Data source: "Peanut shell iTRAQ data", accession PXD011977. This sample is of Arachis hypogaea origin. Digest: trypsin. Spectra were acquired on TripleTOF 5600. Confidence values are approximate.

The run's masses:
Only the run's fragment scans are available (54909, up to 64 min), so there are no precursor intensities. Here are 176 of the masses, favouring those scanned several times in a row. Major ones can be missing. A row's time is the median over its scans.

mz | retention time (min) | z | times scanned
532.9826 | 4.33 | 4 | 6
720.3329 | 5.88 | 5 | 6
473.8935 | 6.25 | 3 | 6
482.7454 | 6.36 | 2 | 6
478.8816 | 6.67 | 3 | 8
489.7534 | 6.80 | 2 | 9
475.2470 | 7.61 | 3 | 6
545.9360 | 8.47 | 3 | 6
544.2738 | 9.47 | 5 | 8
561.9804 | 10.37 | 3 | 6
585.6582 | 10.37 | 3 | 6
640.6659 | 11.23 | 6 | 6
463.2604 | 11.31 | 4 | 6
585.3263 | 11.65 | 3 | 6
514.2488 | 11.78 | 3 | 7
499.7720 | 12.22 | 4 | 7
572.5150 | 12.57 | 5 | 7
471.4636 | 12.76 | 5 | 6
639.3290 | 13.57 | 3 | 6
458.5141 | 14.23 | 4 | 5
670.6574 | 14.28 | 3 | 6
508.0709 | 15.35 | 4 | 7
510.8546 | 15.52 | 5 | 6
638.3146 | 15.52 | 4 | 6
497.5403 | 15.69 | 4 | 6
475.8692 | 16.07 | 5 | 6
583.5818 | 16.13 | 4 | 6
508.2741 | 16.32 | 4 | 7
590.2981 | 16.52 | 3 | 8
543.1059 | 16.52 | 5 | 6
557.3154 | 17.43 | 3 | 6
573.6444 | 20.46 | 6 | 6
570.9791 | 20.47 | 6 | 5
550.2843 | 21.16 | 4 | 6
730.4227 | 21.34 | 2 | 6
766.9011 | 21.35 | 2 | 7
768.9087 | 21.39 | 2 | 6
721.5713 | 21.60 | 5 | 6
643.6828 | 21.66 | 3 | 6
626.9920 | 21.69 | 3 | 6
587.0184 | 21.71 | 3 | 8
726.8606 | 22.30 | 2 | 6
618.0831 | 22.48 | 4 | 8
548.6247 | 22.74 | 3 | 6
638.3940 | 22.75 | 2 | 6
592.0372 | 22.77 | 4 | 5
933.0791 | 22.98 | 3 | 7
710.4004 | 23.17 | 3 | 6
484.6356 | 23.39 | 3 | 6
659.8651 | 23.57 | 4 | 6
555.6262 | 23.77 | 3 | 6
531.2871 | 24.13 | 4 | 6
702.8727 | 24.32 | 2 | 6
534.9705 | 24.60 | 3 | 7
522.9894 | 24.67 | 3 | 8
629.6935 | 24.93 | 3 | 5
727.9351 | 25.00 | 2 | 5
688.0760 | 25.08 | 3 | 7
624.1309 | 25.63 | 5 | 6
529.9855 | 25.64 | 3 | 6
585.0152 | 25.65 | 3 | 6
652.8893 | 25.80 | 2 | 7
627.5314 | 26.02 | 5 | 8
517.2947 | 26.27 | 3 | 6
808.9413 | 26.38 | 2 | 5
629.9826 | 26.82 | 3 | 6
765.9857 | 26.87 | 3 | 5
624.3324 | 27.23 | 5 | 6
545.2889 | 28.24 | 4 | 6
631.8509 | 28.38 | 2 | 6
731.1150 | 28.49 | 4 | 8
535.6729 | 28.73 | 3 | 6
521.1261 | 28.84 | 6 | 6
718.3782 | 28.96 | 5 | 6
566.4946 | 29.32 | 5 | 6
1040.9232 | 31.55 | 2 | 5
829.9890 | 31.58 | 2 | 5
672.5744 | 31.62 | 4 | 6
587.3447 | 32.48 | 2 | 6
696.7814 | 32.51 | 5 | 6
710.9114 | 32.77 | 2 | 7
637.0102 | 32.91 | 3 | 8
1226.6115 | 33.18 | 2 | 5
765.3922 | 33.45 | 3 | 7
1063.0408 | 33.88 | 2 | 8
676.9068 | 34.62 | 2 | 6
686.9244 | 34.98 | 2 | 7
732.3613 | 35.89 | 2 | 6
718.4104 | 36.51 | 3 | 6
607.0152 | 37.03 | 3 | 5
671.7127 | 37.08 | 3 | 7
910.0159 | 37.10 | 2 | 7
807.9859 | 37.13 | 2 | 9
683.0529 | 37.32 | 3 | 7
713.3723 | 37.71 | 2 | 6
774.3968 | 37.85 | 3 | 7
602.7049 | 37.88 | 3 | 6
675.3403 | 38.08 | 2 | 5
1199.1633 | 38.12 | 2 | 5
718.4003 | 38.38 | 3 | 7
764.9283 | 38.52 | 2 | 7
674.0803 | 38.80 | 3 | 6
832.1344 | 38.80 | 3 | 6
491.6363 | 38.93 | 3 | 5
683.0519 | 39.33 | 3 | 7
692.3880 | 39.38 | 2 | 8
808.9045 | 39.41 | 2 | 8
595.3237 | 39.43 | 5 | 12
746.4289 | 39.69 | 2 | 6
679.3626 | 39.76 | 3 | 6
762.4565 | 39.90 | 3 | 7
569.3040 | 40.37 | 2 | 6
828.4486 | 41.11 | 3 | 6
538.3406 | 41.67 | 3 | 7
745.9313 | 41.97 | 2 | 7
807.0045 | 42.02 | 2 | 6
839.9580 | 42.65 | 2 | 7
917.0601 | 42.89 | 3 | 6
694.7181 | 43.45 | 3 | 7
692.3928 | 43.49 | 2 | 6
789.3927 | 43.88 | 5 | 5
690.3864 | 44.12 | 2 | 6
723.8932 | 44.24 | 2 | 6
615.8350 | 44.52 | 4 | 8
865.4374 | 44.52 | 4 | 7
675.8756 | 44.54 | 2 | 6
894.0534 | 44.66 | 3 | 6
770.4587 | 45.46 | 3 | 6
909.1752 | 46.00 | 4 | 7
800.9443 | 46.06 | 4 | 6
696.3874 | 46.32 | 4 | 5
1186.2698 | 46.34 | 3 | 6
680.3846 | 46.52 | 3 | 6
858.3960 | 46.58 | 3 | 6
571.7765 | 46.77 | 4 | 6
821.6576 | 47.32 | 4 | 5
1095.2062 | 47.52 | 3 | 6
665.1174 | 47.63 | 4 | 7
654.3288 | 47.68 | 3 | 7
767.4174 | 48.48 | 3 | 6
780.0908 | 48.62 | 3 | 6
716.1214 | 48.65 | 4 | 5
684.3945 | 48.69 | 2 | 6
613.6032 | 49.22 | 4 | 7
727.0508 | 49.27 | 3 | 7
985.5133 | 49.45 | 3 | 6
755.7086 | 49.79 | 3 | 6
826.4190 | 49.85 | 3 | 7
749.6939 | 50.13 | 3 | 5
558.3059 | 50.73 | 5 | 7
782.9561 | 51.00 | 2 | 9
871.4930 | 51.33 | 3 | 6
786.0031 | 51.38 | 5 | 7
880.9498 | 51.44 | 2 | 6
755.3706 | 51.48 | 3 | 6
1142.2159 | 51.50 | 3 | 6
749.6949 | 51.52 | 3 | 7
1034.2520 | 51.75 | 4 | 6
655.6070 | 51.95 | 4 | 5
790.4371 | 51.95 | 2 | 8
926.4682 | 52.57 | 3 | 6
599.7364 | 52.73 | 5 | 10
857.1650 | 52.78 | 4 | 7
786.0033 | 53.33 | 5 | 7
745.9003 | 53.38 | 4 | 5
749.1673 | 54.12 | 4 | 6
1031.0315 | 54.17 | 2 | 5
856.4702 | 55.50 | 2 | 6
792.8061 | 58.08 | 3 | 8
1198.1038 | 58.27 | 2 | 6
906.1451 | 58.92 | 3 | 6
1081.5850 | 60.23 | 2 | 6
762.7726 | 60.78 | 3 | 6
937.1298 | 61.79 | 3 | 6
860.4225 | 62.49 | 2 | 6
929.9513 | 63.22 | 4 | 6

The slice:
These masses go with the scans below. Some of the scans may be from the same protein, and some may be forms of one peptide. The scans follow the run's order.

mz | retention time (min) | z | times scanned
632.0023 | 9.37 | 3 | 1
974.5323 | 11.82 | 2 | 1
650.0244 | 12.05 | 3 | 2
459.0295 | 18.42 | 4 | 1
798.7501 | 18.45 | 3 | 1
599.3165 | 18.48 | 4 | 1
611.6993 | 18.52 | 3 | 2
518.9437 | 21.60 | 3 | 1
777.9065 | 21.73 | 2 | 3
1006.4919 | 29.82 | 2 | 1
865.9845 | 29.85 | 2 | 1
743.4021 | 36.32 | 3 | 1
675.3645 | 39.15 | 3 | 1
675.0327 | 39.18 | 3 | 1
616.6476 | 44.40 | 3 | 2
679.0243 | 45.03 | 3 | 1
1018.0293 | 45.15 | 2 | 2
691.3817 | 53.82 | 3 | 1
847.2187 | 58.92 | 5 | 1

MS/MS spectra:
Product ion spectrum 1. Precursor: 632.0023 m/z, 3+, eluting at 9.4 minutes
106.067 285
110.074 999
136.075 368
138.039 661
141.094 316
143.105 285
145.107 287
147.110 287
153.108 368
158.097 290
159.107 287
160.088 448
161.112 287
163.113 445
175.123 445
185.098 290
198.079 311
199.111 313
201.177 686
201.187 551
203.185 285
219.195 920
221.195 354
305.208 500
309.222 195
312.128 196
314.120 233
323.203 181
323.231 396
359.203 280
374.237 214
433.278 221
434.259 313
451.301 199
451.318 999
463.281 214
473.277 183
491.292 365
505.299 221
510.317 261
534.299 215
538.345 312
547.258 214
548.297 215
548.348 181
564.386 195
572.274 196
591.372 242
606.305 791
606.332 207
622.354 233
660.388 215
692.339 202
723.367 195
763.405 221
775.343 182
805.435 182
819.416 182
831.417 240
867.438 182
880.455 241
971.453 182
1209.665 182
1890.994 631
Candidates, best first: unidentified

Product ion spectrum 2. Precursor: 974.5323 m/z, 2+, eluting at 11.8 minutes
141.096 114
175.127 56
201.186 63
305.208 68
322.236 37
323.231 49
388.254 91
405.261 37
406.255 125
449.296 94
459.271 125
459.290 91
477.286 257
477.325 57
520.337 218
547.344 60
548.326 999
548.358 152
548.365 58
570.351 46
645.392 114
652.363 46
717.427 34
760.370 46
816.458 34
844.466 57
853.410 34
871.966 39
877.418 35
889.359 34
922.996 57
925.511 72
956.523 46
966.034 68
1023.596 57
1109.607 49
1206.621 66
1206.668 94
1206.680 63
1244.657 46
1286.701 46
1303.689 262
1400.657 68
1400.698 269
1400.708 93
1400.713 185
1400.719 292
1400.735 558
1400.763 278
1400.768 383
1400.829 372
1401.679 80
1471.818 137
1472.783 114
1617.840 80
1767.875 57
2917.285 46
Candidates, best first:
- (itraq8)-TAAPPPPSPLSAPSTPR [0.90]
Protein: HMG-Y-related protein A (Ahy_A07g032173, A0A445C661)
Fragment matches:
406.255,b1
449.296,a2
459.290,b2-H2O
520.337,a3
548.326,b3
645.392,b4
652.363,y13²⁺
925.511,y9
966.034,parent-NH3²⁺
1023.596,b8
1109.607,y11
1206.668,y12
1286.701,y13-NH3
1303.689,y13
1400.763,y14
1471.818,y15

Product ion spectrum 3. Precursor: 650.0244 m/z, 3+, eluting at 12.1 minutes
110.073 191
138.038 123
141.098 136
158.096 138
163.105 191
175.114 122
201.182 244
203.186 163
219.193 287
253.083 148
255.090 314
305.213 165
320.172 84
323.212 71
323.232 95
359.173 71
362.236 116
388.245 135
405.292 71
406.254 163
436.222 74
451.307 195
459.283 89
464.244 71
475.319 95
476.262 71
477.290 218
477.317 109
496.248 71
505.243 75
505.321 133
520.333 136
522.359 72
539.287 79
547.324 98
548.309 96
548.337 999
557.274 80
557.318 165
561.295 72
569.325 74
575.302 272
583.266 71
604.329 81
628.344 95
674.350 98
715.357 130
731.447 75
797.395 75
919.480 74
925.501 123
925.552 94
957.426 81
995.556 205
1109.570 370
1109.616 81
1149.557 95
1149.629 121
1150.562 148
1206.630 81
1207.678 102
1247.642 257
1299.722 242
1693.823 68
Same neutral mass as scan 2, at another charge and at about the same time. The peaks in common include scan 2's b1, b3, y9 and y11.
Candidates, best first:
- (itraq8)-TAAPPPPSPLSAPSTPR [0.90]
Protein: HMG-Y-related protein A (Ahy_A07g032173, A0A445C661)
Fragment matches:
175.114,y1
406.254,b1
459.283,b2-H2O
477.290,b2
520.333,a3
539.287,y5-H2O
548.337,b3
628.344,y6
715.357,y7
925.501,y9
1109.616,y11
1206.630,y12

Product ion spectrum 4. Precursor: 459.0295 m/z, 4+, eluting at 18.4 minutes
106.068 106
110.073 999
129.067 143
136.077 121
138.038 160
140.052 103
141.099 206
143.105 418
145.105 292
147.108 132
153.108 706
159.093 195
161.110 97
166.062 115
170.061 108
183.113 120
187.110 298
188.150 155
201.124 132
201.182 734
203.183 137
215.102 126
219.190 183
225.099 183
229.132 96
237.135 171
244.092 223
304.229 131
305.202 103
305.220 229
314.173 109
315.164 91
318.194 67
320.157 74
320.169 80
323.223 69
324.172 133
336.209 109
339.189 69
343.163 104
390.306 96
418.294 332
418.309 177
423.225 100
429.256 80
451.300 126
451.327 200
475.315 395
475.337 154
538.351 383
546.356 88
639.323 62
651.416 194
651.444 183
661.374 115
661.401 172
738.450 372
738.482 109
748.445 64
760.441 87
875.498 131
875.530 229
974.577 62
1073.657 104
Candidates, best first:
- (itraq8)-LGADVVVHSISK(itraq8) [0.99]
Protein: Methionine gamma-lyase (Ahy_B09g097316, A0A444XPF7)
Fragment matches:
110.073,immonium H
244.092,int. GAD
390.306,a1
418.294,b1
429.256,y5-H2O²⁺
451.327,y1
475.315,b2
538.351,y2
546.356,b3
651.444,y3
661.374,b4
760.441,b5
875.530,y5
974.577,y6
1073.657,y7

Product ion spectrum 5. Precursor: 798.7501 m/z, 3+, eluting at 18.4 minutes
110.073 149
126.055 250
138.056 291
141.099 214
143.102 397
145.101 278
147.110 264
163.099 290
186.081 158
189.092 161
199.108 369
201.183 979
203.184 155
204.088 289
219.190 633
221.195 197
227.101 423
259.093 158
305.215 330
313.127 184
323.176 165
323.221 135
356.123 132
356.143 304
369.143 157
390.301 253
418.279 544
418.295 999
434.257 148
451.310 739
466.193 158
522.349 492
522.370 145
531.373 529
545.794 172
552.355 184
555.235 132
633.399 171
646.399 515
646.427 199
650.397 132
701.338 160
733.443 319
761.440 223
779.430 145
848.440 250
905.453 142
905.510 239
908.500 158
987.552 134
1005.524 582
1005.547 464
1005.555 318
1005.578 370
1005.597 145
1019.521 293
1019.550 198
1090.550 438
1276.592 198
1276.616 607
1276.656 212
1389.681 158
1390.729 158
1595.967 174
Candidates, best first:
- (itraq8)-IIDSN(deam)GNAADLPEEQAK(itraq8) [0.75]
- (itraq8)-IIDSNGN(deam)AADLPEEQAK(itraq8) [0.25]
Same sequence; the site is what is uncertain.
Protein: Calcium-transporting ATPase (Ahy_A03g015502, A0A445E0J4)
Fragment matches, taking the likeliest candidate:
356.143,int. PEE
390.301,a1
418.295,b1
451.310,y1
522.349,y2
531.373,b2
555.235,int. PEEQA
646.399,b3
650.397,y3
733.443,b4
761.440,y4-H2O
908.500,y5
987.552,y6-H2O
1005.555,y6
1019.521,b7
1090.550,b8
1276.616,b10
1389.681,b11

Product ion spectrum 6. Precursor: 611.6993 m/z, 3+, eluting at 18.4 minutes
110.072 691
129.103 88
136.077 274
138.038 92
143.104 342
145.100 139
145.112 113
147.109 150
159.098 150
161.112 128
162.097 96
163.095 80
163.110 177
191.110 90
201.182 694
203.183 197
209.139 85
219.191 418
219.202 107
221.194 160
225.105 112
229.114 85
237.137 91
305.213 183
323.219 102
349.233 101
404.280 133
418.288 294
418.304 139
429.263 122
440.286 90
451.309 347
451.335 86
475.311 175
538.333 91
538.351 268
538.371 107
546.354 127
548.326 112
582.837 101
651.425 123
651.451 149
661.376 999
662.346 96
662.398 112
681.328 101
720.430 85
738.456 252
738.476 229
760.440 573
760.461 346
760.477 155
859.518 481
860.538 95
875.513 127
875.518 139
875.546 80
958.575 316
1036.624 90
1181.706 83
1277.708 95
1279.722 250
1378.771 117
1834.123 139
Same neutral mass as scan 4, at another charge and at about the same time. Recurring here: that scan's b1, b2, b3, b4, y2 and y5.
Candidates, best first:
- (itraq8)-LGADVVVHSISK(itraq8) [0.99]
Protein: Methionine gamma-lyase (Ahy_B09g097316, A0A444XPF7)
Fragment matches:
110.072,immonium H
305.213,intact tag
418.304,b1
429.263,y5-H2O²⁺
451.309,y1
475.311,b2
538.351,y2
546.354,b3
548.326,b8²⁺
582.837,b9-H2O²⁺
651.425,y3
661.376,b4
738.476,y4
760.461,b5
859.518,b6
875.518,y5
958.575,b7

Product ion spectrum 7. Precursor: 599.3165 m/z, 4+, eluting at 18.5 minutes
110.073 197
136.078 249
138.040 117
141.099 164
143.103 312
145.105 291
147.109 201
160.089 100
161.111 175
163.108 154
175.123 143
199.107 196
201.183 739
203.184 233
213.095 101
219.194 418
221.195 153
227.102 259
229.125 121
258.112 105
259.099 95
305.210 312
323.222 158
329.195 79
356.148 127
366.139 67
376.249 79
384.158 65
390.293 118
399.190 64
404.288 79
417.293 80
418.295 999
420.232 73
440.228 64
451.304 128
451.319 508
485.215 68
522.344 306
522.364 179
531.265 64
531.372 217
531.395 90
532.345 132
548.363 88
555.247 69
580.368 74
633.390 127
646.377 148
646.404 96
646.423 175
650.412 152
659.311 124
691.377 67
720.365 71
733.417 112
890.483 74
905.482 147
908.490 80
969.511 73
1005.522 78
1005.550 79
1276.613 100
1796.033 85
Candidates, best first:
- (itraq8)-IIDSN(deam)GNAADLPEEQAK(itraq8) [0.95]
Protein: Calcium-transporting ATPase (Ahy_A03g015502, A0A445E0J4)
Fragment matches:
305.210,intact tag
418.295,b1
451.319,y1
522.364,y2
531.372,b2
633.390,y3-NH3
646.404,b3
650.412,y3
890.483,y5-H2O
905.482,b6
908.490,y5
1005.550,y6
1276.613,b10

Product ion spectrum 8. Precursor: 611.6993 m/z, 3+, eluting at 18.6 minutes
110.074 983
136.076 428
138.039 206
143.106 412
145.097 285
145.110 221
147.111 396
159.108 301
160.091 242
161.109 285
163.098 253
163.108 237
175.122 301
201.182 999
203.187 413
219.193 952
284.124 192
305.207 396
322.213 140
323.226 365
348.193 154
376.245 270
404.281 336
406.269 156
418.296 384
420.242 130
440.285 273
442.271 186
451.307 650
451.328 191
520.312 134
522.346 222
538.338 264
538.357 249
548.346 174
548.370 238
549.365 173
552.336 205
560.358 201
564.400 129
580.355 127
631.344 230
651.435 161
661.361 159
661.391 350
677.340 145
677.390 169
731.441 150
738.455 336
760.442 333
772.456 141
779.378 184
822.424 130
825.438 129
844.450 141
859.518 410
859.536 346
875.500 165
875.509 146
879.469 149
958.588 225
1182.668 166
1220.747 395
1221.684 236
The same precursor as scan 6 and at about the same time. Recurring here: scan 6's b1, b4, b6, b7, y2, y3 and y5.
Candidates, best first:
- (itraq8)-LGADVVVHSISK(itraq8) [0.99]
Protein: Methionine gamma-lyase (Ahy_B09g097316, A0A444XPF7)
Fragment matches:
110.074,immonium H
418.296,b1
538.357,y2
651.435,y3
661.391,b4
738.455,y4
760.442,b5
859.518,b6
875.509,y5
958.588,b7
1182.668,b9

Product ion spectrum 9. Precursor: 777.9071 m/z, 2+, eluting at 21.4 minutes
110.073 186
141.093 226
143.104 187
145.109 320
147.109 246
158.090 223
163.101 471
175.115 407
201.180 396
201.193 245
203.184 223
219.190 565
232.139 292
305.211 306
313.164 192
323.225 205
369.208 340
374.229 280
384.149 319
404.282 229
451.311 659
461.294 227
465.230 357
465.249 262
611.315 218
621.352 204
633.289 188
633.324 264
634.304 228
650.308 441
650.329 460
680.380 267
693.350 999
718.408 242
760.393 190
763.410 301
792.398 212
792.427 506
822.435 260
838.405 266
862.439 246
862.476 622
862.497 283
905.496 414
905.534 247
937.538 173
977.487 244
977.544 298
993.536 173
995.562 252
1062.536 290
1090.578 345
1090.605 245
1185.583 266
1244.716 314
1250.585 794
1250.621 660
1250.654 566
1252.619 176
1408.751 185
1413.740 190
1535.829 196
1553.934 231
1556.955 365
Candidates, best first:
- (itraq8)-C(cam)LDVLPSQYR [0.99]
Protein: Calcineurin-like phosphoesterase domain-containing protein (Ahy_B06g081635, A0A444YLN6)
Fragment matches:
158.090,y1-NH3
305.211,intact tag
465.249,b1
633.289,y5-NH3
650.329,y5
693.350,b3
763.410,y6
792.427,b4
862.476,y7
905.496,b5
977.487,y8
1090.578,y9

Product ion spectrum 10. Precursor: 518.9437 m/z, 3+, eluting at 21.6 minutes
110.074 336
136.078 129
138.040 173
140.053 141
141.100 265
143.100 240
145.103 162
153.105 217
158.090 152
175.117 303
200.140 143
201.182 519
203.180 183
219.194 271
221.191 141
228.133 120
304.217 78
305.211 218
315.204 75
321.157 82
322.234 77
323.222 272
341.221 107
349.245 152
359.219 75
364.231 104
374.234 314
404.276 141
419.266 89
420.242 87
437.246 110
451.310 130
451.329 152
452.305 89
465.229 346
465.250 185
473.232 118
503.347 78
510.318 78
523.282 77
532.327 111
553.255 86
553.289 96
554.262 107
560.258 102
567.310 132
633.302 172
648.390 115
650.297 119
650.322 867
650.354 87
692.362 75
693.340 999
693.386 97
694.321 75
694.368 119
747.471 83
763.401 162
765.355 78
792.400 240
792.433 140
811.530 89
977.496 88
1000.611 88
Same neutral mass as scan 9, at another charge and at about the same time. Shared peaks include that scan's b1, b3, b4, y5, y6 and y8.
Candidates, best first:
- (itraq8)-C(cam)LDVLPSQYR [0.98]
Protein: Calcineurin-like phosphoesterase domain-containing protein (Ahy_B06g081635, A0A444YLN6)
Fragment matches:
136.078,immonium Y
158.090,y1-NH3
175.117,y1
305.211,intact tag
321.157,y2-NH3
437.246,a1
465.250,b1
633.302,y5-NH3
650.322,y5
693.340,b3
763.401,y6
792.433,b4
977.496,y8

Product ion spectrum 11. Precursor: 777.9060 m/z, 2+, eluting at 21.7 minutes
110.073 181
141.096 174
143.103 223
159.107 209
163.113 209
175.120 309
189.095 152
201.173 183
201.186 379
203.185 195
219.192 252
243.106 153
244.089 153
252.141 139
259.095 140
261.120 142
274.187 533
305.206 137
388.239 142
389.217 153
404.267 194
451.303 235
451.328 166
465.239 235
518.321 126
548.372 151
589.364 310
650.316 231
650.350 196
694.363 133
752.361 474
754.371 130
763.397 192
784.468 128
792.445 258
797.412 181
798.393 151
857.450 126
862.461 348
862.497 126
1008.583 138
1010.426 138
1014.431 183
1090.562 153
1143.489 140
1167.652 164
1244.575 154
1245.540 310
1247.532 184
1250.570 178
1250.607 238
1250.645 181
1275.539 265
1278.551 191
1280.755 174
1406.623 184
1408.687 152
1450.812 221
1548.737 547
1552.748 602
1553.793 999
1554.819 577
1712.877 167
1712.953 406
The same precursor as scan 9 and at about the same time. Shared peaks include scan 9's b1, y5, y6, y7 and y9.
Candidates, best first:
- (itraq8)-C(cam)LDVLPSQYR [0.90]
Protein: Calcineurin-like phosphoesterase domain-containing protein (Ahy_B06g081635, A0A444YLN6)
Fragment matches:
175.120,y1
305.206,intact tag
465.239,b1
650.316,y5
763.397,y6
862.461,y7
1090.562,y9

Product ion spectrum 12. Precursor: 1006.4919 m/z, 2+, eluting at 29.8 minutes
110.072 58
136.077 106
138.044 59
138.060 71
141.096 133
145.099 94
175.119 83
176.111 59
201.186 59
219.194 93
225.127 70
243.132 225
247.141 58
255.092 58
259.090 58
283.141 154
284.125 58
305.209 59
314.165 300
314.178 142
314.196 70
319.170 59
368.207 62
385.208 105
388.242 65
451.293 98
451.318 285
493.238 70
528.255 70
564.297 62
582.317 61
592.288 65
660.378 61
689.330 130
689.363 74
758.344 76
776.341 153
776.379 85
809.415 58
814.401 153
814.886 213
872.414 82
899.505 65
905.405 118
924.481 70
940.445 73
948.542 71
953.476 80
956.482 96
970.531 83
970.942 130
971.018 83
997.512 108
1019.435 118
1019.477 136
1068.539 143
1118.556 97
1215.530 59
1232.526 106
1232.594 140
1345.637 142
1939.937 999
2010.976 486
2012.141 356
Candidates, best first:
- (ac)-SIAAPGQLNVNESPSWGSR [0.99]
Protein: Protein kinase domain-containing protein (Ahy_A07g031534, A0A445C475)
Fragment matches:
175.119,y1
225.127,b2-H2O
243.132,b2
314.165,b3
319.170,y3
385.208,b4
592.288,y5
689.330,y6
758.344,y7-H2O
776.379,y7
814.401,y15²⁺
905.405,y8
1019.435,y9
1215.530,y11-NH3
1345.637,y12

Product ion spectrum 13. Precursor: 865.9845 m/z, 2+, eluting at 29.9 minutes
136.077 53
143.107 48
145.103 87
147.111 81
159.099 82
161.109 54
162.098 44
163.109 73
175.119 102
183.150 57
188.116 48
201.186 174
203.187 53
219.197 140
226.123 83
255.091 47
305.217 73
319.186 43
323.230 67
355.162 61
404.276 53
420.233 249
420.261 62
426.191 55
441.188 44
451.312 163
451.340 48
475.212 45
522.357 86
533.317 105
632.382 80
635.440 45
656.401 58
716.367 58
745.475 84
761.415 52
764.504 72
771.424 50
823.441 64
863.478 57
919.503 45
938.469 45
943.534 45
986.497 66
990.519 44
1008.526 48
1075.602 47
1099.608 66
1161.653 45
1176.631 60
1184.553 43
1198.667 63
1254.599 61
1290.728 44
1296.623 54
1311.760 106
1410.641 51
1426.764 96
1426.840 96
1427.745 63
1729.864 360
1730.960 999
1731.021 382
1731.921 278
Candidates, best first:
- (itraq8)-DIVISENPLISAR [0.99]
Protein: 2-hydroxyisoflavanone dehydratase (DS421_19g674220, A0A6B9VE38)
Fragment matches:
175.119,y1
420.233,b1
533.317,b2
632.382,b3
656.401,y6
745.475,b4
943.534,b6-H2O
1075.602,b7
1099.608,y10
1198.667,y11
1311.760,y12

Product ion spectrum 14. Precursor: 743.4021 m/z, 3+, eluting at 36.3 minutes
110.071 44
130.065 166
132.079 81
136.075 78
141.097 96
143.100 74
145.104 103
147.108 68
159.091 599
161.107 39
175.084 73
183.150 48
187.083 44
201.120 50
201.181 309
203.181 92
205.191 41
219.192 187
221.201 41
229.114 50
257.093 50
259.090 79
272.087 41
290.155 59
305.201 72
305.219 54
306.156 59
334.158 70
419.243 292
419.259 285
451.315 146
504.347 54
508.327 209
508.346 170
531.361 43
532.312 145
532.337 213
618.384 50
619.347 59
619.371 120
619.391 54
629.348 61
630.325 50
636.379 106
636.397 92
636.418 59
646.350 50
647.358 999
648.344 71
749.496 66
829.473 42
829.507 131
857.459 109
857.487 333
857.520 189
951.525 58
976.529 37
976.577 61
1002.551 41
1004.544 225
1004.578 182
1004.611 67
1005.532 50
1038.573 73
Candidates, best first:
- (itraq8)-NIDPIFWSSDIQGK(itraq8) [0.99]
Protein: Heat shock 70 kDa protein (Ahy_A01g004742, A0A445EWY8)
Fragment matches:
159.091,immonium W
419.259,b1
451.315,y1
504.347,a2
508.346,y2
532.337,b2
618.384,y3-H2O
619.371,a3
629.348,b3-H2O
636.397,y3
647.358,b3
749.496,y4
829.507,a5
857.487,b5
951.525,y6
976.577,a6
1004.578,b6
1038.573,y7

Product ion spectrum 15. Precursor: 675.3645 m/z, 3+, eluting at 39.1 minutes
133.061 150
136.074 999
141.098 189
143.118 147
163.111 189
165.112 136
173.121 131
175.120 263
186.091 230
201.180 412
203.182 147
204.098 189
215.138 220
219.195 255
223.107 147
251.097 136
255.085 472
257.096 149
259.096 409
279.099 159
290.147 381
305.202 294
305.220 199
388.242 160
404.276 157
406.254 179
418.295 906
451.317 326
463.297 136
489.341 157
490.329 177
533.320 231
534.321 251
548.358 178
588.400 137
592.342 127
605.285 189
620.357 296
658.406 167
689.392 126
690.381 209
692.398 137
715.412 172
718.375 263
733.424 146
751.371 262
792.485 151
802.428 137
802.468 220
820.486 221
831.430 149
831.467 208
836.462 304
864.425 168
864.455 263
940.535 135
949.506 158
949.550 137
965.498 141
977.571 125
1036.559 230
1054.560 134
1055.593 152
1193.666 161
Candidates, best first:
- (itraq8)-IAVSPDGTFLLTVDDR at M+1 [0.99]
Protein: Small-subunit processome Utp12 domain-containing protein (Ahy_B08g092208, A0A444Y3F3)
Fragment matches:
175.120,y1
290.147,y2
418.295,b1
489.341,b2
588.400,b3
605.285,y5
718.375,y6
831.467,y7

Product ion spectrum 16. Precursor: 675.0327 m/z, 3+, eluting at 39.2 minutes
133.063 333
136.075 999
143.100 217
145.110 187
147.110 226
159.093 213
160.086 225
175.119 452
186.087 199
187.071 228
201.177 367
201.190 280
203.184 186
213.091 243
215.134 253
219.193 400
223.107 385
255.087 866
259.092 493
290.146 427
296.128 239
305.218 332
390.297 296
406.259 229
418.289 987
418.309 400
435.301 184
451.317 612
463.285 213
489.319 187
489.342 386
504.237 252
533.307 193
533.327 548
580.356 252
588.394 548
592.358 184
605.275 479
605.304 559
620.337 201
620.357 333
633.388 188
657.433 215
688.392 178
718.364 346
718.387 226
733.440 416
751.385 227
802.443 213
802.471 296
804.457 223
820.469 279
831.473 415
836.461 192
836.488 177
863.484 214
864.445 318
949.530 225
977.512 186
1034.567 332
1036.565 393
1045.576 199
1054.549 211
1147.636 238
Candidates, best first:
- (itraq8)-IAVSPDGTFLLTVDDR [0.99]
Protein: Small-subunit processome Utp12 domain-containing protein (Ahy_B08g092208, A0A444Y3F3)
Fragment matches:
175.119,y1
290.146,y2
390.297,a1
418.289,b1
489.342,b2
504.237,y4
588.394,b3
605.275,y5
657.433,b4-H2O
718.364,y6
831.473,y7
1045.576,b8

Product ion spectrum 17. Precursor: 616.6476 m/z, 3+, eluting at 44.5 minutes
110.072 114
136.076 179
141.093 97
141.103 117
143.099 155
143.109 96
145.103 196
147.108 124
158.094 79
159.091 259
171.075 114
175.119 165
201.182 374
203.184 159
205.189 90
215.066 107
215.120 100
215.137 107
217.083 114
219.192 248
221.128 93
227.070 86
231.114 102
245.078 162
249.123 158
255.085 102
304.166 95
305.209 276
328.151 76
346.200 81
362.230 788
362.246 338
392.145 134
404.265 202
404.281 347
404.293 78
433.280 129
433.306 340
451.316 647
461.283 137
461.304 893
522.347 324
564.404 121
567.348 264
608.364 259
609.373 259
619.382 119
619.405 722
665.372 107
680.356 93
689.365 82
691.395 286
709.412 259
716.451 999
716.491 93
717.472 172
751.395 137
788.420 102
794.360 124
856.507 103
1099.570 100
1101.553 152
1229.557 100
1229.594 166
Candidates, best first:
- (itraq8)-VYITSWDEFVER [0.90]
Protein: Signal recognition particle 9 kDa protein (Ahy_A02g008880, A0A445EFE7)
Fragment matches:
136.076,immonium Y
158.094,y1-NH3
159.091,immonium W
175.119,y1
304.166,y2
404.281,b1
567.348,b2
794.360,y6

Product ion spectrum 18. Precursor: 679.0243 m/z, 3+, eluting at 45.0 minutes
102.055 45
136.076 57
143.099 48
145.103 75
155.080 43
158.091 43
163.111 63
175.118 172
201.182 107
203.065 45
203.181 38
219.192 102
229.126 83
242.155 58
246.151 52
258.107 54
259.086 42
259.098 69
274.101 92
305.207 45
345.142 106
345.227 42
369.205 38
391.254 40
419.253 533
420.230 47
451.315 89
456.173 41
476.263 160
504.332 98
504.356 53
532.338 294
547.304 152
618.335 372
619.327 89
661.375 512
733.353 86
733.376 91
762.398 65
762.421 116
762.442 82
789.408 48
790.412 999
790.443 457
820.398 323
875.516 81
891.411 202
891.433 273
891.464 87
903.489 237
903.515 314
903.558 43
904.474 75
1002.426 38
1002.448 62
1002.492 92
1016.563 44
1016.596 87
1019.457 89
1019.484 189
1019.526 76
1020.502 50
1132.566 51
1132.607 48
Candidates, best first:
- (itraq8)-NLEEIIQASDAAMVAR [0.99]
Protein: Pyruvate kinase (Ahy_A02g005459, A0A445E6P7)
Fragment matches:
102.055,immonium E
158.091,y1-NH3
175.118,y1
203.065,int. SD
229.126,y2-NH3
246.151,y2
258.107,int. DAA
274.101,int. ASD
345.142,int. ASDA
345.227,y3
391.254,a1
419.253,b1
476.263,y4
532.338,b2
547.304,y5
618.335,y6
661.375,b3
733.376,y7
762.421,a4
790.412,b4
820.398,y8
875.516,a5
891.433,y9
903.515,b5
1002.448,y10-NH3
1016.596,b6
1019.484,y10
1132.566,y11

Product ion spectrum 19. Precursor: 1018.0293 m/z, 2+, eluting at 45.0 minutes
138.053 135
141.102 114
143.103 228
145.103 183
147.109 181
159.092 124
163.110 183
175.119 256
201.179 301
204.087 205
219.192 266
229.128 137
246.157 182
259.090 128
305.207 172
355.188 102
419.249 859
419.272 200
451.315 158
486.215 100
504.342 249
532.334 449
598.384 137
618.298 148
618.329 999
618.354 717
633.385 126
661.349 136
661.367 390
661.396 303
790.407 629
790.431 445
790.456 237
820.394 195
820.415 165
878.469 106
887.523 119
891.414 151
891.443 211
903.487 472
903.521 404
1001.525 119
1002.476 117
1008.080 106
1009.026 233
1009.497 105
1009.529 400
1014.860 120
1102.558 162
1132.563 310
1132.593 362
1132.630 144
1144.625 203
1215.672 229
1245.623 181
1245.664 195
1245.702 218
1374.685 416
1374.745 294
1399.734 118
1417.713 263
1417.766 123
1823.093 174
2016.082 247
Same neutral mass as scan 18, in a different charge state and at about the same time. Shared peaks include scan 18's b2, b5, y1, y2, y6, y8, y9 and y11.
Candidates, best first:
- (itraq8)-NLEEIIQASDAAMVAR [0.99]
Protein: Pyruvate kinase (Ahy_A02g005459, A0A445E6P7)
Fragment matches:
175.119,y1
229.128,y2-NH3
246.157,y2
259.090,int. EE
419.249,b1
504.342,a2
532.334,b2
618.329,y6
633.385,a3
790.431,b4
820.394,y8
891.443,y9
903.521,b5
1002.476,y10-NH3
1009.026,parent-H2O²⁺
1009.529,parent-NH3²⁺
1132.563,y11
1215.672,b8
1245.664,y12
1374.685,y13
1399.734,b10-H2O
1417.766,b10

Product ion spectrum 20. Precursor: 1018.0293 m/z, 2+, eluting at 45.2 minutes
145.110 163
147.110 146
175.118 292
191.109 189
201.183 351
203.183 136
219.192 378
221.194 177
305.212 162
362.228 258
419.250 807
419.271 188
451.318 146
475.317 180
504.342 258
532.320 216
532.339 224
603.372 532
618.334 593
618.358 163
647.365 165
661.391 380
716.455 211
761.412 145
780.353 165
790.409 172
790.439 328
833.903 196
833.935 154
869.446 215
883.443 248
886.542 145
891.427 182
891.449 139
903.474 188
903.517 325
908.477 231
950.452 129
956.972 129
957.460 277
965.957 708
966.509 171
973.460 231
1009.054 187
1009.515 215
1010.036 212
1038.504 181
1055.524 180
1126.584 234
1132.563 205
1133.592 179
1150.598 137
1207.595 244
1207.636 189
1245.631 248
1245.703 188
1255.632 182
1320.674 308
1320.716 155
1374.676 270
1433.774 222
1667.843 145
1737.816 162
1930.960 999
Same precursor as scan 19 and at about the same time. Recurring here: that scan's b2, b4, b5, y1, y6, y9, y11 and y13.
Candidates, best first:
- (itraq8)-NLEEIIQASDAAMVAR [0.99]
Protein: Pyruvate kinase (Ahy_A02g005459, A0A445E6P7)
Fragment matches:
175.118,y1
305.212,intact tag
419.250,b1
504.342,a2
532.339,b2
618.334,y6
661.391,b3
790.439,b4
891.427,y9
903.517,b5
1009.054,parent-H2O²⁺
1009.515,parent-NH3²⁺
1132.563,y11
1245.631,y12
1374.676,y13

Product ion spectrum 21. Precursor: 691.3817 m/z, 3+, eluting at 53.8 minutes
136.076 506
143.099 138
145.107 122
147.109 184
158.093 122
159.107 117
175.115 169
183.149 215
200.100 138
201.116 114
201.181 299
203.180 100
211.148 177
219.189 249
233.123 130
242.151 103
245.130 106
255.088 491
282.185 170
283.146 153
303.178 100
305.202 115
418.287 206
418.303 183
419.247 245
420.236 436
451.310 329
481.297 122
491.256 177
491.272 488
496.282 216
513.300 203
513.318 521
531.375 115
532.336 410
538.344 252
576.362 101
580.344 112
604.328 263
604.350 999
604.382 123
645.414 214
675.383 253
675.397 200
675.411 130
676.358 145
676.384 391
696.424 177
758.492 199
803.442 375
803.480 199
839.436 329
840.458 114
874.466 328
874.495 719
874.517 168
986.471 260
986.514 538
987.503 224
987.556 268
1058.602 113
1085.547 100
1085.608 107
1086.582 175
Candidates, best first:
- (itraq8)-N(deam)AIAQALVFYYPLAGR [0.99]
Protein: Benzyl alcohol O-benzoyltransferase (Ahy_A09g044343, A0A445BJY0)
Fragment matches:
136.076,immonium Y
158.093,y1-NH3
175.115,y1
242.151,int. LAG
303.178,y3
420.236,b1
491.272,b2
496.282,y5-NH3
513.318,y5
576.362,a3
604.350,b3
675.397,b4
676.384,y6
803.442,b5
839.436,y7
874.495,b6
986.514,y8

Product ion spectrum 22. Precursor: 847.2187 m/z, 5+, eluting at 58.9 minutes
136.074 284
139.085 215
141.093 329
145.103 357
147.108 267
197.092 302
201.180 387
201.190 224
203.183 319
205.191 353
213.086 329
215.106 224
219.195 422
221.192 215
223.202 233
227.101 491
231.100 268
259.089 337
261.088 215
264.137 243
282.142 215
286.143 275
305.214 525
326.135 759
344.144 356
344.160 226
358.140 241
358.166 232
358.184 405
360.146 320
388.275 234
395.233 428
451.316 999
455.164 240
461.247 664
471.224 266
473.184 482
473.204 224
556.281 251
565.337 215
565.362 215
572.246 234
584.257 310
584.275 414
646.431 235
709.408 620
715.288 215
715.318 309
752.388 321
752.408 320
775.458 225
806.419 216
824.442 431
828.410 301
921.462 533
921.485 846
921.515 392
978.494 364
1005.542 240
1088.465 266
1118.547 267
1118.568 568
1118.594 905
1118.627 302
Candidates, best first:
- (ac)-ATEEVNK(itraq8)PPSLPPYPEMIMEALDGLNEPNGSNK(itraq8) [0.90]
Protein: HMG-Y-related protein A (Ahy_A07g032173, A0A445C661)
Fragment matches:
136.074,immonium Y
197.092,b2-H2O
215.106,b2
282.142,int. PPS
305.214,intact tag
326.135,b3-H2O
344.144,b3
358.140,int. PEM
451.316,y1
471.224,int. PEMI
473.184,b4
565.362,y2
572.246,b5
709.408,y4
775.458,int. EVNK(itraq8)
806.419,y5-NH3
1118.594,b7

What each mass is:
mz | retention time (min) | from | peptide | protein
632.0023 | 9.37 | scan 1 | not assigned | -
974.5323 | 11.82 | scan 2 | (itraq8)-TAAPPPPSPLSAPSTPR | HMG-Y-related protein A (A0A445C661)
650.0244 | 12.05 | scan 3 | (itraq8)-TAAPPPPSPLSAPSTPR | HMG-Y-related protein A (A0A445C661)
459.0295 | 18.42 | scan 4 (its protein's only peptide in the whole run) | (itraq8)-LGADVVVHSISK(itraq8) | Methionine gamma-lyase (A0A444XPF7) (rests on one peptide)
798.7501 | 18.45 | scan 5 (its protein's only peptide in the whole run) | (itraq8)-IIDSN(deam)GNAADLPEEQAK(itraq8) (site uncertain) | Calcium-transporting ATPase (A0A445E0J4) (rests on one peptide)
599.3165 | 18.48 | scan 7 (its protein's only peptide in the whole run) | (itraq8)-IIDSN(deam)GNAADLPEEQAK(itraq8) | Calcium-transporting ATPase (A0A445E0J4) (rests on one peptide)
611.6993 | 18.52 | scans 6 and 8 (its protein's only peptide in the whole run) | (itraq8)-LGADVVVHSISK(itraq8) | Methionine gamma-lyase (A0A444XPF7) (rests on one peptide)
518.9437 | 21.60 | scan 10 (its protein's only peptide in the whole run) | (itraq8)-C(cam)LDVLPSQYR | Calcineurin-like phosphoesterase domain-containing protein (A0A444YLN6) (rests on one peptide)
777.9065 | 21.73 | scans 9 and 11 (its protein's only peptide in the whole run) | (itraq8)-C(cam)LDVLPSQYR | Calcineurin-like phosphoesterase domain-containing protein (A0A444YLN6) (rests on one peptide)
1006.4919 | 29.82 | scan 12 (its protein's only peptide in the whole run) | (ac)-SIAAPGQLNVNESPSWGSR | Protein kinase domain-containing protein (A0A445C475) (rests on one peptide)
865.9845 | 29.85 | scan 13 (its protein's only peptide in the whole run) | (itraq8)-DIVISENPLISAR | 2-hydroxyisoflavanone dehydratase (A0A6B9VE38) (rests on one peptide)
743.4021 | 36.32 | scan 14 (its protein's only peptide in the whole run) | (itraq8)-NIDPIFWSSDIQGK(itraq8) | Heat shock 70 kDa protein (A0A445EWY8) (rests on one peptide)
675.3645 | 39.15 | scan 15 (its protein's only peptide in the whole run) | (itraq8)-IAVSPDGTFLLTVDDR at M+1 | Small-subunit processome Utp12 domain-containing protein (A0A444Y3F3) (rests on one peptide)
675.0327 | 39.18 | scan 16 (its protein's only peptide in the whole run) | (itraq8)-IAVSPDGTFLLTVDDR | Small-subunit processome Utp12 domain-containing protein (A0A444Y3F3) (rests on one peptide)
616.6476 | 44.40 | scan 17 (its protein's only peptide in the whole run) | (itraq8)-VYITSWDEFVER | Signal recognition particle 9 kDa protein (A0A445EFE7) (rests on one peptide)
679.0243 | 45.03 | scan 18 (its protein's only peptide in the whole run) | (itraq8)-NLEEIIQASDAAMVAR | Pyruvate kinase (A0A445E6P7) (rests on one peptide)
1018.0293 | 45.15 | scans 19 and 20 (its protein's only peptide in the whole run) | (itraq8)-NLEEIIQASDAAMVAR | Pyruvate kinase (A0A445E6P7) (rests on one peptide)
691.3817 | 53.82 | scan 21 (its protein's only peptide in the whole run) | (itraq8)-N(deam)AIAQALVFYYPLAGR | Benzyl alcohol O-benzoyltransferase (A0A445BJY0) (rests on one peptide)
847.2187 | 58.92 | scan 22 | (ac)-ATEEVNK(itraq8)PPSLPPYPEMIMEALDGLNEPNGSNK(itraq8) | HMG-Y-related protein A (A0A445C661)

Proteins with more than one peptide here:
- Scans 2, 3 and 22: 2 peptides of HMG-Y-related protein A (Ahy_A07g032173, A0A445C661). These scans cover residues 2-34 and 146-162 of its 181 residues.